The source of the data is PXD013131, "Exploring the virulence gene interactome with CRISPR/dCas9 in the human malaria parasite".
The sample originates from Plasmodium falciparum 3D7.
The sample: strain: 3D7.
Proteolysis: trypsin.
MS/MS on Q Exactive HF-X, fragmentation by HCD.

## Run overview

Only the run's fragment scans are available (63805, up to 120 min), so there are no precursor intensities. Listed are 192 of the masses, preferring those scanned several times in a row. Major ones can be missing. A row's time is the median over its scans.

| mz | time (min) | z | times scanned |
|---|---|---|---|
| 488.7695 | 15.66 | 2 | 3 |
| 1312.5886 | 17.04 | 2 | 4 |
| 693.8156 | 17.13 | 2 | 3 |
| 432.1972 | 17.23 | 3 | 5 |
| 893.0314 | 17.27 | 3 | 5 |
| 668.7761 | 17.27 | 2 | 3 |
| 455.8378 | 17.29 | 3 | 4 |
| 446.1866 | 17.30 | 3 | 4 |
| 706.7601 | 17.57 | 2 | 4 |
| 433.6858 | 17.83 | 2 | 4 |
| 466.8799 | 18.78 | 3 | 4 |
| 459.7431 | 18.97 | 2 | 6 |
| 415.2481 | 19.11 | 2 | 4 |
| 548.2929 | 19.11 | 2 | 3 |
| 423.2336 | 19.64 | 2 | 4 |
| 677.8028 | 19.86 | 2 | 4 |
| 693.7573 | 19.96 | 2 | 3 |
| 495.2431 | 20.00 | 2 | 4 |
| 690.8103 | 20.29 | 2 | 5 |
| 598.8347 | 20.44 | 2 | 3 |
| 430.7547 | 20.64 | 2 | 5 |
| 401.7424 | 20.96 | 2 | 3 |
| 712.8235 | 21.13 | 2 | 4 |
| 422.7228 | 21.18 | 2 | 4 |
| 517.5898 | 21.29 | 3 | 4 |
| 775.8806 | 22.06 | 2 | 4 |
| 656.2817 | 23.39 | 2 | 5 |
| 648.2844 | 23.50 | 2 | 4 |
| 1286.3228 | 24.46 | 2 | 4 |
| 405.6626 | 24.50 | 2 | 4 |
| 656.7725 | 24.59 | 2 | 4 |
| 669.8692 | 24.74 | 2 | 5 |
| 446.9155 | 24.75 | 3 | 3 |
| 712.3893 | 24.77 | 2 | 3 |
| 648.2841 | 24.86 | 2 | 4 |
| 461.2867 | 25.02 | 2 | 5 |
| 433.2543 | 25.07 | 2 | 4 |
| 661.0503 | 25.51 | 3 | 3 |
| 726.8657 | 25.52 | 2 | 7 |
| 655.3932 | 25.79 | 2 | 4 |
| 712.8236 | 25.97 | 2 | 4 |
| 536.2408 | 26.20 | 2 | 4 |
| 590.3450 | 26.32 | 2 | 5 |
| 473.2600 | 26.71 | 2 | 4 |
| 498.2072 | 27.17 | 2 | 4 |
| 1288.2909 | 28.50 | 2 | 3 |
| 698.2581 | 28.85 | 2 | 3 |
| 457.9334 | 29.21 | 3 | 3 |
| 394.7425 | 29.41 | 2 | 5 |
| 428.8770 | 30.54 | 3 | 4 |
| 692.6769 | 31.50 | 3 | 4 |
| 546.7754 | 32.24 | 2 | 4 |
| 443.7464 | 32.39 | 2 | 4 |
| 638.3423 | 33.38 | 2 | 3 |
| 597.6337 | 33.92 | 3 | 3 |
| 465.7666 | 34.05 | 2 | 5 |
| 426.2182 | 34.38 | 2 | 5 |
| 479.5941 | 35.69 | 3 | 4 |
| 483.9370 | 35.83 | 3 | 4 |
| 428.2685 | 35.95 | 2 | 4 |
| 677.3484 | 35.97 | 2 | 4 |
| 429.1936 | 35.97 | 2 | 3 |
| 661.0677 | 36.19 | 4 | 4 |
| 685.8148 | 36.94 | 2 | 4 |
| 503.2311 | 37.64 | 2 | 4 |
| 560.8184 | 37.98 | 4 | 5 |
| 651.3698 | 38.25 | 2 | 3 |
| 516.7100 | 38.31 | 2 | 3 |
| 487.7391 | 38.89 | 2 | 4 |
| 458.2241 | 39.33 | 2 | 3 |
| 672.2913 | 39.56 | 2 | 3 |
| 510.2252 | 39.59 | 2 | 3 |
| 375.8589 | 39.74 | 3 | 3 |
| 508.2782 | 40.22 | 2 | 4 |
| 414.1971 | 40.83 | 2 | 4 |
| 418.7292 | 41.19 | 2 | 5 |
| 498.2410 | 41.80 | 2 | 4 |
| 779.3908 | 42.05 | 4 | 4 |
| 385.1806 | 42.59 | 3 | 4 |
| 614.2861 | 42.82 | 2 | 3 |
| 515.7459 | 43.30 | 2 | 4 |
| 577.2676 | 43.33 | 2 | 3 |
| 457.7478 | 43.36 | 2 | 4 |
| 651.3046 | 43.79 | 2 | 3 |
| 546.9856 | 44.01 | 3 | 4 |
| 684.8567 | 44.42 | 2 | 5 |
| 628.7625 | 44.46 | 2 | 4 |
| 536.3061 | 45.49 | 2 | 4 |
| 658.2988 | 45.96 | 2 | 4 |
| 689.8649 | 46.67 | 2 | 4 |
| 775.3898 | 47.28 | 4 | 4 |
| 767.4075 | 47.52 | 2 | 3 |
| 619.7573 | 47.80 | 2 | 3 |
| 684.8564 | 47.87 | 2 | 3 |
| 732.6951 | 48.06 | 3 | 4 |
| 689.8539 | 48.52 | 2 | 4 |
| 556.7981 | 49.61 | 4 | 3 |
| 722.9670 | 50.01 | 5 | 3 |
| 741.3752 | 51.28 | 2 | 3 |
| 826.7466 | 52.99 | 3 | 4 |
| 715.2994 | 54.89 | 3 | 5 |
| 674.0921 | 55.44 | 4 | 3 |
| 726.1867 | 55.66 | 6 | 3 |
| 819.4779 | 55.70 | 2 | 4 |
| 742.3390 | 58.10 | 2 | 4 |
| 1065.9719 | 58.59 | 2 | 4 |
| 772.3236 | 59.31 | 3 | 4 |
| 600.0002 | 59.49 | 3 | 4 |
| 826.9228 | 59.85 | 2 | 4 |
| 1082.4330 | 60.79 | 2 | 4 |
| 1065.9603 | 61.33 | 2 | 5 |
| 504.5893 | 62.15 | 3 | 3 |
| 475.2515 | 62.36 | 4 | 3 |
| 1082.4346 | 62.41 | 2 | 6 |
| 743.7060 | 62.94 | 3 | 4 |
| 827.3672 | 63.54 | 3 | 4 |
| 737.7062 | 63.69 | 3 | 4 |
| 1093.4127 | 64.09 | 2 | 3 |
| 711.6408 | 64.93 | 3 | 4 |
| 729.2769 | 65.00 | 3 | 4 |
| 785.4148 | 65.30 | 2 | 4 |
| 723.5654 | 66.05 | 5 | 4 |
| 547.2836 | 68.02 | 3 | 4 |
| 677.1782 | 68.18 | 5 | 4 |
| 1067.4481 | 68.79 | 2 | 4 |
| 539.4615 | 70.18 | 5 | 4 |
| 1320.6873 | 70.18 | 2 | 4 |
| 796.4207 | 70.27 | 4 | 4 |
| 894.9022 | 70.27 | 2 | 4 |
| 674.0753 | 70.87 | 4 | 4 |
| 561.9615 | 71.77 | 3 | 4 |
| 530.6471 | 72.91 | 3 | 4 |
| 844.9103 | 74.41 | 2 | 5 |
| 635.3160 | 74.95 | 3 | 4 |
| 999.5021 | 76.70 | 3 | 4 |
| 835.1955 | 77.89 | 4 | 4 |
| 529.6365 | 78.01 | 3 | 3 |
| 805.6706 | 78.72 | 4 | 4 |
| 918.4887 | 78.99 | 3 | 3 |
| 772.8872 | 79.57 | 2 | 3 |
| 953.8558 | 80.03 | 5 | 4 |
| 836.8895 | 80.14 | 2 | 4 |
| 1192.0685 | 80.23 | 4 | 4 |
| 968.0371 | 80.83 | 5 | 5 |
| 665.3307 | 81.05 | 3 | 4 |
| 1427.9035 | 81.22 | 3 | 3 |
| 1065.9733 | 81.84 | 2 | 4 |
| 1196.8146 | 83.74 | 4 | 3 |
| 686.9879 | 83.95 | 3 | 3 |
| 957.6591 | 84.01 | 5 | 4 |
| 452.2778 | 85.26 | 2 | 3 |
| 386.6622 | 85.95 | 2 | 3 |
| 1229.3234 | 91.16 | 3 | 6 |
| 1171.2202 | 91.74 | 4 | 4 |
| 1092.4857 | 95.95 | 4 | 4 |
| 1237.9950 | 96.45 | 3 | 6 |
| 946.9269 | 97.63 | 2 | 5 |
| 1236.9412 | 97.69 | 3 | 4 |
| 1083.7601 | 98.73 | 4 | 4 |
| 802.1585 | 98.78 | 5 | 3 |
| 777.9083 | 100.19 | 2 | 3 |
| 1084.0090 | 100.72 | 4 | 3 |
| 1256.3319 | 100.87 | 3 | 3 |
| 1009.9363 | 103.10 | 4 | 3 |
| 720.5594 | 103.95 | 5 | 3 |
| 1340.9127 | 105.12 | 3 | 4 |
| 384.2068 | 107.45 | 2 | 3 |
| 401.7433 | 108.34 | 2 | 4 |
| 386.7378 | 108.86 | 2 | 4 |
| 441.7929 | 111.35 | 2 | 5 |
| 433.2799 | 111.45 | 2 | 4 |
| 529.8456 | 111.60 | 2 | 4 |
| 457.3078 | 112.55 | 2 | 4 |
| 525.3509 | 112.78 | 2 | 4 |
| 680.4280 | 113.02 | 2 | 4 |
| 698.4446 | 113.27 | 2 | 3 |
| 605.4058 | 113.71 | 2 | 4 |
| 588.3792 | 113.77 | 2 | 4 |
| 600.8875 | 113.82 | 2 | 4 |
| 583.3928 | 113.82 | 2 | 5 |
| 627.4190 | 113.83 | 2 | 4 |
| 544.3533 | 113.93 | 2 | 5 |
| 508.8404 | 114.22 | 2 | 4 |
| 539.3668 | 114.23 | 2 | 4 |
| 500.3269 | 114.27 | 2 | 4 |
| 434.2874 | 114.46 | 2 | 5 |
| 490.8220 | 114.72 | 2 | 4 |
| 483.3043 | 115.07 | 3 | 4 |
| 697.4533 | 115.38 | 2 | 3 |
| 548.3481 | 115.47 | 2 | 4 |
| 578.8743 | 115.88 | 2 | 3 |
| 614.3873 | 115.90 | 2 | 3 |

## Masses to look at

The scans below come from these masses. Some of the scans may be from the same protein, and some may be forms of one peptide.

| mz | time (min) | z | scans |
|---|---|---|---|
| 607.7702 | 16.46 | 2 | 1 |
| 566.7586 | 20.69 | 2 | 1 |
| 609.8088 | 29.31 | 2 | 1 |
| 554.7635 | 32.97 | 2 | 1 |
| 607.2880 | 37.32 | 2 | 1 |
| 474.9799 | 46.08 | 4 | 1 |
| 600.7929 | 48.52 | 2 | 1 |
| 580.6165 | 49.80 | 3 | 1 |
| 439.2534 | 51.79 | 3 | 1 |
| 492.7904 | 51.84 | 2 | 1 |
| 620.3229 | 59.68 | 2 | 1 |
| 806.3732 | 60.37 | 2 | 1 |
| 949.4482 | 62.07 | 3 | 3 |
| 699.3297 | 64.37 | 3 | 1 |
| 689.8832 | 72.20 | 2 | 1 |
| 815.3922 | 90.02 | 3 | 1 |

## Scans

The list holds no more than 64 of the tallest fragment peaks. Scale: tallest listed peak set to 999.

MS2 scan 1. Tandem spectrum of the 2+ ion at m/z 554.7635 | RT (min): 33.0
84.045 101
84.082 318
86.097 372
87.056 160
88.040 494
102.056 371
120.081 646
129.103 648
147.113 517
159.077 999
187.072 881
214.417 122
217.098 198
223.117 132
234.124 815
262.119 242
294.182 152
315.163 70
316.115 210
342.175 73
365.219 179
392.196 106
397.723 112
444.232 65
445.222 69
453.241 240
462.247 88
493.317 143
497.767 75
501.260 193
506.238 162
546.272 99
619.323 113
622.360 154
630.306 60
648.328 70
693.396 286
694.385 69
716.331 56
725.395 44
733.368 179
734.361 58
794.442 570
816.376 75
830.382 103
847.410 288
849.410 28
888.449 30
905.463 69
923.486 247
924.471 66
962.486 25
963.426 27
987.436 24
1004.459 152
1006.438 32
First choice: NFNNLNNMK (confidence 99%)
From: Uncharacterized protein MAL13P1.336 (MAL13P1.336, Q8ID39)
Ions assigned: 84.082 is immonium K-NH3; 86.097 is immonium L/I; 87.056 is a1; 120.081 is immonium F; 129.103 is y1-H2O; 147.113 is y1; 234.124 is a2; 262.119 is b2; 342.175 is int(NNL); 392.196 is y3; 506.238 is y4; 619.323 is y5; 733.368 is y6; 830.382 is y7-NH3; 847.410 is y7

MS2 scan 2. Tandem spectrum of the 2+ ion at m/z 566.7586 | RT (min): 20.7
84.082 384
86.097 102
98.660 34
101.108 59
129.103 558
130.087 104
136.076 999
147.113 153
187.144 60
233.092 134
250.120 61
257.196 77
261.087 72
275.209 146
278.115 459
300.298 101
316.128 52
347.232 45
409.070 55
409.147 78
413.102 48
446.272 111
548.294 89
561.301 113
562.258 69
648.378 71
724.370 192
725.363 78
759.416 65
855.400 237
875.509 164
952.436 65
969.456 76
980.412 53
First choice: YNMYDGNKK (confidence 99%)
From: Uncharacterized protein MAL13P1.336 (MAL13P1.336, Q8ID39)
Ions assigned: 84.082 is immonium K-NH3; 101.108 is immonium K; 129.103 is y1-H2O; 130.087 is y1-NH3; 136.076 is immonium Y; 147.113 is y1; 250.120 is a2; 257.196 is y2-H2O; 261.087 is b2-NH3; 275.209 is y2; 278.115 is b2; 409.147 is b3; 446.272 is y4; 561.301 is y5; 724.370 is y6; 855.400 is y7; 952.436 is y8-NH3; 969.456 is y8

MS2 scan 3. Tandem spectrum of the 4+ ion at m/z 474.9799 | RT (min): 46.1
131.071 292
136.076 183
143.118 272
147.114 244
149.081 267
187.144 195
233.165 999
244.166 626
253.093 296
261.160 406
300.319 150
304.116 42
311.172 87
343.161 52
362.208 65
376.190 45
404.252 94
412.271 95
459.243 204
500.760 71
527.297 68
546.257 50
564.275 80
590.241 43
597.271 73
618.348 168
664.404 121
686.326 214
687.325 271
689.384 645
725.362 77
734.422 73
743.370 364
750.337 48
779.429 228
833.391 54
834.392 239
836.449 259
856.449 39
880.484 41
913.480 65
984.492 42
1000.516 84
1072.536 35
First choice: unidentified

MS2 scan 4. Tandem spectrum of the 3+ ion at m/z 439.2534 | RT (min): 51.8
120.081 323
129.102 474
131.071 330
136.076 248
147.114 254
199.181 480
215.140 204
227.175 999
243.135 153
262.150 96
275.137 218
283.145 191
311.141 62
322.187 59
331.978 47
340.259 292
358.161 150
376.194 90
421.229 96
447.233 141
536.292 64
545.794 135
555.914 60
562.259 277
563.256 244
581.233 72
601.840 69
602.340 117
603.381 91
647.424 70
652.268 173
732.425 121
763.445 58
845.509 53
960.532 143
First choice: ILEDIEKNLTK (confidence 99%)
From: AP2 domain transcription factor, putative (PF3D7_1107800, Q8IIS4)
Ions assigned: 129.102 is y1-H2O; 147.114 is y1; 199.181 is a2; 227.175 is b2; 358.161 is int(LED); 536.292 is y9-H2O(2+); 601.840 is y10(2+); 603.381 is y5; 732.425 is y6; 845.509 is y7; 960.532 is y8

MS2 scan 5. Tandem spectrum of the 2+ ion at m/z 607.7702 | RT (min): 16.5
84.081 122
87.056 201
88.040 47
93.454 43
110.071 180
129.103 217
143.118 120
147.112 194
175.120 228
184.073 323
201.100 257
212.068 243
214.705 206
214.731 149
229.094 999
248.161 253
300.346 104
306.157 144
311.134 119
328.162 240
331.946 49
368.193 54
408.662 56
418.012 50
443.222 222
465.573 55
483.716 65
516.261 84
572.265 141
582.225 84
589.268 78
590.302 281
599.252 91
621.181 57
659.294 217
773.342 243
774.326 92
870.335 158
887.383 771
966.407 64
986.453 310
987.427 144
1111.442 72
First choice: NNVNNSEHMR (confidence 99%)
From: Uncharacterized protein MAL13P1.336 (MAL13P1.336, Q8ID39)
Ions assigned: 87.056 is a1; 110.071 is immonium H; 175.120 is y1; 201.100 is a2; 212.068 is b2-NH3; 229.094 is b2; 306.157 is y2; 311.134 is b3-NH3; 328.162 is b3; 443.222 is y3; 572.265 is y4; 599.252 is precursor-NH3(2+); 659.294 is y5; 773.342 is y6; 887.383 is y7; 986.453 is y8

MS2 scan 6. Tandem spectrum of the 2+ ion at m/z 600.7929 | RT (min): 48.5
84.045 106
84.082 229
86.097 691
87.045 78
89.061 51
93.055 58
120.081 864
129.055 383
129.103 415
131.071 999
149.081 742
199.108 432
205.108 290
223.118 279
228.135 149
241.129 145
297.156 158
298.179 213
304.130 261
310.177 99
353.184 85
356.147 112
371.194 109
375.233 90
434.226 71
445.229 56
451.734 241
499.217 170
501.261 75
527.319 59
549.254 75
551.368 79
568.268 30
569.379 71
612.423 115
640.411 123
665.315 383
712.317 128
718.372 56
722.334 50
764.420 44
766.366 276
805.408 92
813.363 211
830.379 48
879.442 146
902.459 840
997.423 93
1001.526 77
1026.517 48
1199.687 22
First choice: SSFLTPEEYK (confidence 99%)
From: V-type proton ATPase subunit (PF3D7_1464700, Q8IKJ0)
Ions assigned: 84.045 is immonium E-H2O; 84.082 is immonium K-NH3; 86.097 is immonium L/I; 120.081 is immonium F; 129.103 is y1-H2O; 304.130 is b3-H2O; 310.177 is y2; 356.147 is int(PEE); 568.268 is y4; 665.315 is y5; 766.366 is y6; 879.442 is y7; 1026.517 is y8

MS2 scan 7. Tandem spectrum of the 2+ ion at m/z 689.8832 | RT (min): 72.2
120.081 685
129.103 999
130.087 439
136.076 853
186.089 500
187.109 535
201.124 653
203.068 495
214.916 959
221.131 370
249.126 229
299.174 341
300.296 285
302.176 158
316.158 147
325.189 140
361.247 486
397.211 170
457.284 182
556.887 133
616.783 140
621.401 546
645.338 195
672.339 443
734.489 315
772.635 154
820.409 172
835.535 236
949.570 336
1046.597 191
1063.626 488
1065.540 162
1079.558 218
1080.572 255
First choice: SDINNTIFITLK (confidence 99%)
From: Uncharacterized protein (PF3D7_0706500, C0H4L6)
Ions assigned: 120.081 is immonium F; 129.103 is y1-H2O; 130.087 is y1-NH3; 203.068 is b2; 361.247 is y3; 621.401 is y5; 734.489 is y6; 835.535 is y7; 949.570 is y8; 1046.597 is y9-NH3; 1063.626 is y9

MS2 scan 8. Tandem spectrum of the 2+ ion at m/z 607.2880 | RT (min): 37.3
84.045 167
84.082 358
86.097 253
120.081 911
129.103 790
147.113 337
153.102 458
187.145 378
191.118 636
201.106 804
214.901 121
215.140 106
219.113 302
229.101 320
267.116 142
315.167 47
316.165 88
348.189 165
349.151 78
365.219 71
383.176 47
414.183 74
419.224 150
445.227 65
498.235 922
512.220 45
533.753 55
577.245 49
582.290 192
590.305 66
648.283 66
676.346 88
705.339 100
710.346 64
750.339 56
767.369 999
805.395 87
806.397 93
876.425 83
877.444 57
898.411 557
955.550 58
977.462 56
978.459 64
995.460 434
First choice: FAPMGQYANSK (confidence 99%)
From: Uncharacterized protein MAL13P1.336 (MAL13P1.336, Q8ID39)
Ions assigned: 84.045 is immonium Q-NH3; 84.082 is immonium K-NH3; 120.081 is immonium F; 129.103 is y1-H2O; 147.113 is y1; 191.118 is a2; 201.106 is int(PM-CO); 219.113 is b2; 229.101 is int(PM); 316.165 is b3; 348.189 is y3; 349.151 is int(GQY); 414.183 is int(PMGQ); 419.224 is y4; 498.235 is y9(2+); 533.753 is y10(2+); 577.245 is int(PMGQY); 582.290 is y5; 648.283 is int(PMGQYA); 710.346 is y6; 750.339 is y7-NH3; 767.369 is y7; 898.411 is y8; 977.462 is y9-H2O; 978.459 is y9-H2O M+1; 995.460 is y9

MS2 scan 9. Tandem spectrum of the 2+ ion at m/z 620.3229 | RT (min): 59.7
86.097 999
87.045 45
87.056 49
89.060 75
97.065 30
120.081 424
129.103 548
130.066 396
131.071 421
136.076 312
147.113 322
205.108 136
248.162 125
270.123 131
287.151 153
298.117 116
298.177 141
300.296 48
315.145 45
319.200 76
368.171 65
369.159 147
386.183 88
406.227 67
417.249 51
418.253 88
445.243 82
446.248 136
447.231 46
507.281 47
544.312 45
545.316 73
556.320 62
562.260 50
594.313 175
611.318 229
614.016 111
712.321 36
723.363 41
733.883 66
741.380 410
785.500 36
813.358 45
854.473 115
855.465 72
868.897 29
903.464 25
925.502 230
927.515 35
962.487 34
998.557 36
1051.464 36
First choice: QWAIFSTSATK (confidence 99%)
From: ADP-ribosylation factor-like protein 1 (PF3D7_1034700, Q8IJ63)
Ions assigned: 86.097 is immonium L/I; 120.081 is immonium F; 129.103 is y1-H2O; 147.113 is y1; 248.162 is y2; 287.151 is a2; 298.117 is b2-NH3; 315.145 is b2; 319.200 is y3; 368.171 is b3-H2O; 369.159 is b3-NH3; 386.183 is b3; 406.227 is y4; 507.281 is y5; 594.313 is y6; 611.318 is precursor-H2O(2+); 723.363 is y7-H2O; 741.380 is y7; 854.473 is y8; 925.502 is y9

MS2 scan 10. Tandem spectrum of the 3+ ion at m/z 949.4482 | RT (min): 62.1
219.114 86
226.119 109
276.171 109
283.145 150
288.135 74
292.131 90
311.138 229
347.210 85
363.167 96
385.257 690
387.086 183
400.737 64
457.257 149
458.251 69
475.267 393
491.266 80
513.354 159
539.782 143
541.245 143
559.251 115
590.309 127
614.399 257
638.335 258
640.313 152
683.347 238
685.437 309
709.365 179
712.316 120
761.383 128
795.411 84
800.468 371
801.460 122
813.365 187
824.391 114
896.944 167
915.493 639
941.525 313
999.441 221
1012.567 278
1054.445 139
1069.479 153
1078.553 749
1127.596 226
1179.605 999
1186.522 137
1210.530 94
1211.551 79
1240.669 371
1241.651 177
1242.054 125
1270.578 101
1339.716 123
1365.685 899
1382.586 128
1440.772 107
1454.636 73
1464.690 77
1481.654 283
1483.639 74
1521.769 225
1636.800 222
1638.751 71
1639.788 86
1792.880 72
First choice: unassigned

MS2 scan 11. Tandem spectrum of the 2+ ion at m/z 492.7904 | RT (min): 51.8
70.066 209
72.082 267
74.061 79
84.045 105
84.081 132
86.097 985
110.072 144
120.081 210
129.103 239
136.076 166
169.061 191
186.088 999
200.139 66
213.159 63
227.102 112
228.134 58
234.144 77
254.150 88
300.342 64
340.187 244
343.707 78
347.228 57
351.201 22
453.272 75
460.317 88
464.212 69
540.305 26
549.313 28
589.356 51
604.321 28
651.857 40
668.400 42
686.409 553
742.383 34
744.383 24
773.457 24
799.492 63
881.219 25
First choice: ANIPELLSK (confidence 99%)
From: Serine/threonine protein kinase, putative (PF3D7_1450000, Q8IKX5)
Ions assigned: 70.066 is immonium P; 84.045 is immonium E-H2O; 84.081 is immonium K-NH3; 86.097 is immonium L/I; 129.103 is y1-H2O; 169.061 is b2-NH3; 186.088 is b2; 200.139 is int(NI-CO); 227.102 is int(PE); 228.134 is int(NI); 234.144 is y2; 340.187 is int(IPE); 343.707 is y6(2+); 347.228 is y3; 453.272 is int(IPEL); 460.317 is y4; 540.305 is int(PELLS); 589.356 is y5; 668.400 is y6-H2O; 686.409 is y6; 799.492 is y7

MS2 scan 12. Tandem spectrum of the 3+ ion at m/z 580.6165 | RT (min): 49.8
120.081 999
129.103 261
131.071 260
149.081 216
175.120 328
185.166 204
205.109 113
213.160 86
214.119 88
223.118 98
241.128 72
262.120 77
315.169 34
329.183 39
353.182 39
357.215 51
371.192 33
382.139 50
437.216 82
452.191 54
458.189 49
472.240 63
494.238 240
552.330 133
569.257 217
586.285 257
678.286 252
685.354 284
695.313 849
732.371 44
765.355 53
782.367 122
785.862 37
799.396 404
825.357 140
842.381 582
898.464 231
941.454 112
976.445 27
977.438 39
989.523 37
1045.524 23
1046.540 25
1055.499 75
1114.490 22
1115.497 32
First choice: KVEDNVNVFNSGFDR (confidence 99%)
From: Uncharacterized protein MAL13P1.336 (MAL13P1.336, Q8ID39)
Ions assigned: 120.081 is immonium F; 175.120 is y1; 214.119 is int(NV); 262.120 is int(FN); 357.215 is b3; 437.216 is y3; 458.189 is int(VEDN); 472.240 is b4; 494.238 is y4; 569.257 is b5-NH3; 586.285 is b5; 678.286 is y6-NH3; 685.354 is b6; 695.313 is y6; 782.367 is b7-NH3; 799.396 is b7; 825.357 is y7-NH3; 842.381 is y7; 898.464 is b8; 941.454 is y8; 1055.499 is y9

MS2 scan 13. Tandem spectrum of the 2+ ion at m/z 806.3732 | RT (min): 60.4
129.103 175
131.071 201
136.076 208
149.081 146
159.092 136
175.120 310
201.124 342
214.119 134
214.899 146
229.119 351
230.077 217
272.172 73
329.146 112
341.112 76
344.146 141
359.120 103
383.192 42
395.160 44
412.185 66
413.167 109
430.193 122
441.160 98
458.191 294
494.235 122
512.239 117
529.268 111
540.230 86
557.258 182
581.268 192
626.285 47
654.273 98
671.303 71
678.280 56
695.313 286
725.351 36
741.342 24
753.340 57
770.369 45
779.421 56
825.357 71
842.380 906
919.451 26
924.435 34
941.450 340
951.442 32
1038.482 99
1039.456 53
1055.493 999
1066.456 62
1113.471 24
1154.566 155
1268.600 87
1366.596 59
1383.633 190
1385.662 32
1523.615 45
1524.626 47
Relative to scan 12, this peptide measures about 128.10 Da lighter. Recurring here: that scan's y1, y4, y6, y7, y8 and y9. Moved by the same mass: that scan's b3 to 229.119 (b2 here), b4 to 344.146 (b3 here), b5 to 458.191 (b4 here), b6 to 557.258 (b5 here), b7 to 671.303 (b6 here).
First choice: VEDNVNVFNSGFDR (confidence 99%)
From: Uncharacterized protein MAL13P1.336 (MAL13P1.336, Q8ID39)
Ions assigned: 175.120 is y1; 201.124 is a2; 214.119 is int(NV); 229.119 is b2; 230.077 is int(DN); 329.146 is int(DNV); 341.112 is int(EDN-H2O); 344.146 is b3; 359.120 is int(EDN); 430.193 is a4; 441.160 is b4-NH3; 458.191 is b4; 494.235 is y4; 540.230 is b5-NH3; 557.258 is b5; 581.268 is y5; 654.273 is b6-NH3; 671.303 is b6; 678.280 is y6-NH3; 695.313 is y6; 753.340 is b7-NH3; 770.369 is b7; 825.357 is y7-NH3; 842.380 is y7; 941.450 is y8; 1055.493 is y9; 1154.566 is y10; 1268.600 is y11; 1366.596 is y12-NH3; 1383.633 is y12

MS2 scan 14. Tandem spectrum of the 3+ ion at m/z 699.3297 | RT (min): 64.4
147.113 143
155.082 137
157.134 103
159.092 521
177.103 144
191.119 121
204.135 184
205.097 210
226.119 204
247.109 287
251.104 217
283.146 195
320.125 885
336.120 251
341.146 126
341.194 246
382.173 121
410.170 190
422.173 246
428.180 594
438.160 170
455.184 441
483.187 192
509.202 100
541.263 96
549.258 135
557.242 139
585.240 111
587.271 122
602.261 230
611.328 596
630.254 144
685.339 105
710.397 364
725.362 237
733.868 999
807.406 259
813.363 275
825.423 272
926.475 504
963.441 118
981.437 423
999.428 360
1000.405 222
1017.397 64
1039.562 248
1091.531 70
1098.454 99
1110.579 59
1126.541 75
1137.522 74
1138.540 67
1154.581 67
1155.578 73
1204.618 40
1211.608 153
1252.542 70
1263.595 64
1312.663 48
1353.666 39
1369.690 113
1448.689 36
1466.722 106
First choice: FGDYFPGTGDITDVGVNHGK (confidence 99%)
From: Histone deacetylase (PF3D7_0925700, Q7K6A1)
Ions assigned: 147.113 is y1; 155.082 is int(PG); 177.103 is a2; 204.135 is y2; 205.097 is b2; 320.125 is b3; 336.120 is int(GDY); 341.194 is y3; 428.180 is int(PGTGD); 483.187 is b4; 541.263 is int(PGTGDI); 602.261 is a5; 611.328 is y6; 630.254 is b5; 685.339 is y14(2+); 710.397 is y7; 725.362 is y15-NH3(2+); 733.868 is y15(2+); 807.406 is y16(2+); 825.423 is y8; 926.475 is y9; 1039.562 is y10; 1154.581 is y11; 1155.578 is y11 M+1; 1211.608 is y12; 1312.663 is y13; 1369.690 is y14; 1466.722 is y15

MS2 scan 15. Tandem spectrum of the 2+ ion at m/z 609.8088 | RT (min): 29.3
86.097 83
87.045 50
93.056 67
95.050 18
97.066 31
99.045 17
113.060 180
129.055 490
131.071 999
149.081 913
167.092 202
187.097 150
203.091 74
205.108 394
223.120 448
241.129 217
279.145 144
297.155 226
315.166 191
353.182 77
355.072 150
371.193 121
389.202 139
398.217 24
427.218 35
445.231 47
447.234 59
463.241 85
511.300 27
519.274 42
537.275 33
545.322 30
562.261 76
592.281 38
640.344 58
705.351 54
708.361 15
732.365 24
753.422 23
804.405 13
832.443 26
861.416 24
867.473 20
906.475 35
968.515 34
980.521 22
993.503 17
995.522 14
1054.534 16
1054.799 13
First choice: SYTNIELNHK (confidence 90%)
From: EF-hand calcium-binding domain-containing protein, putative (PF3D7_1025000, Q8IJF4)
Ions assigned: 86.097 is immonium L/I; 398.217 is y3; 511.300 is y4; 640.344 is y5; 753.422 is y6; 867.473 is y7; 968.515 is y8

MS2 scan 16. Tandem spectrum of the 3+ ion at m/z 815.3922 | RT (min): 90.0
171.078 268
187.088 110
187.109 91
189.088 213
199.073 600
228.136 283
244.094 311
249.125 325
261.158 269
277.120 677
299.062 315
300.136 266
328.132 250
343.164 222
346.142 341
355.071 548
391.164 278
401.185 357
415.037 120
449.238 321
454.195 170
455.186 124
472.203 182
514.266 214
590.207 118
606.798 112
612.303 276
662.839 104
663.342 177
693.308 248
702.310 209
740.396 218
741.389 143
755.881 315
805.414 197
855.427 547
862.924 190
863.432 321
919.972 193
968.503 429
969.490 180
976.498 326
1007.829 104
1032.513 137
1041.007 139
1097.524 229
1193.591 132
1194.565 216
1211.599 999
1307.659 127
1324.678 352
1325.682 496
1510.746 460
First choice: ESFENLDVWINEIDKYSTNK (confidence 99%)
From: Ras-related protein Rab-18 (PF3D7_0807300, Q7K6B0)
Ions assigned: 189.088 is a2; 199.073 is b2-H2O; 228.136 is int(NL); 244.094 is int(EN); 249.125 is int(FE-CO); 261.158 is y2; 277.120 is int(FE); 343.164 is int(NLD); 346.142 is b3-H2O; 391.164 is int(FEN); 401.185 is int(DVW); 449.238 is y4; 472.203 is int(ENLD); 514.266 is int(LDVW); 590.207 is b5-NH3; 612.303 is y5; 662.839 is y11(2+); 702.310 is b6-H2O; 740.396 is y6; 755.881 is y12(2+); 805.414 is y13(2+); 855.427 is y7; 862.924 is y14(2+); 863.432 is y14(2+) M+1; 968.503 is y8; 976.498 is y16(2+); 1032.513 is y17-NH3(2+); 1041.007 is y17(2+); 1193.591 is y10-H2O; 1194.565 is y10-NH3; 1211.599 is y10; 1307.659 is y11-NH3; 1324.678 is y11; 1325.682 is y11 M+1; 1510.746 is y12

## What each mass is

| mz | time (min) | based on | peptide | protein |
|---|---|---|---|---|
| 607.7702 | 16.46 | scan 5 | NNVNNSEHMR | MAL13P1.336 |
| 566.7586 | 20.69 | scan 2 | YNMYDGNKK | MAL13P1.336 |
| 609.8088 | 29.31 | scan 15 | SYTNIELNHK | EF-hand calcium-binding domain-containing protein, putative (Q8IJF4) |
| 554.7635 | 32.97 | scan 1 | NFNNLNNMK | MAL13P1.336 |
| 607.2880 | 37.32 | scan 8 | FAPMGQYANSK | MAL13P1.336 |
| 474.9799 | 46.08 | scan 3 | not assigned | - |
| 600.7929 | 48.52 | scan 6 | SSFLTPEEYK | V-type proton ATPase subunit (Q8IKJ0) |
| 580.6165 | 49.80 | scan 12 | KVEDNVNVFNSGFDR | MAL13P1.336 |
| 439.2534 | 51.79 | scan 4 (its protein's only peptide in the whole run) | ILEDIEKNLTK | AP2 domain transcription factor, putative (Q8IIS4) (rests on one peptide) |
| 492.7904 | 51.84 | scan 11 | ANIPELLSK | Serine/threonine protein kinase, putative (Q8IKX5) |
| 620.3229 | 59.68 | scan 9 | QWAIFSTSATK | ADP-ribosylation factor-like protein 1 (Q8IJ63) |
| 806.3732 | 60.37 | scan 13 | VEDNVNVFNSGFDR | MAL13P1.336 |
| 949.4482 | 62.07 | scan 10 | not assigned | - |
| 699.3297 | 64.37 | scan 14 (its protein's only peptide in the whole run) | FGDYFPGTGDITDVGVNHGK | Histone deacetylase (Q7K6A1) (rests on one peptide) |
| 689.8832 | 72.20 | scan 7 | SDINNTIFITLK | Uncharacterized protein (C0H4L6) |
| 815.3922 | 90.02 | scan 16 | ESFENLDVWINEIDKYSTNK | Ras-related protein Rab-18 (Q7K6B0) |

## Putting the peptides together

- Scans 1, 2, 5, 8, 12 and 13: 6 peptides of Uncharacterized protein MAL13P1.336 (MAL13P1.336, Q8ID39). These scans cover residues 139-153, 171-179, 326-335, 345-355 and 569-577 of its 685 residues.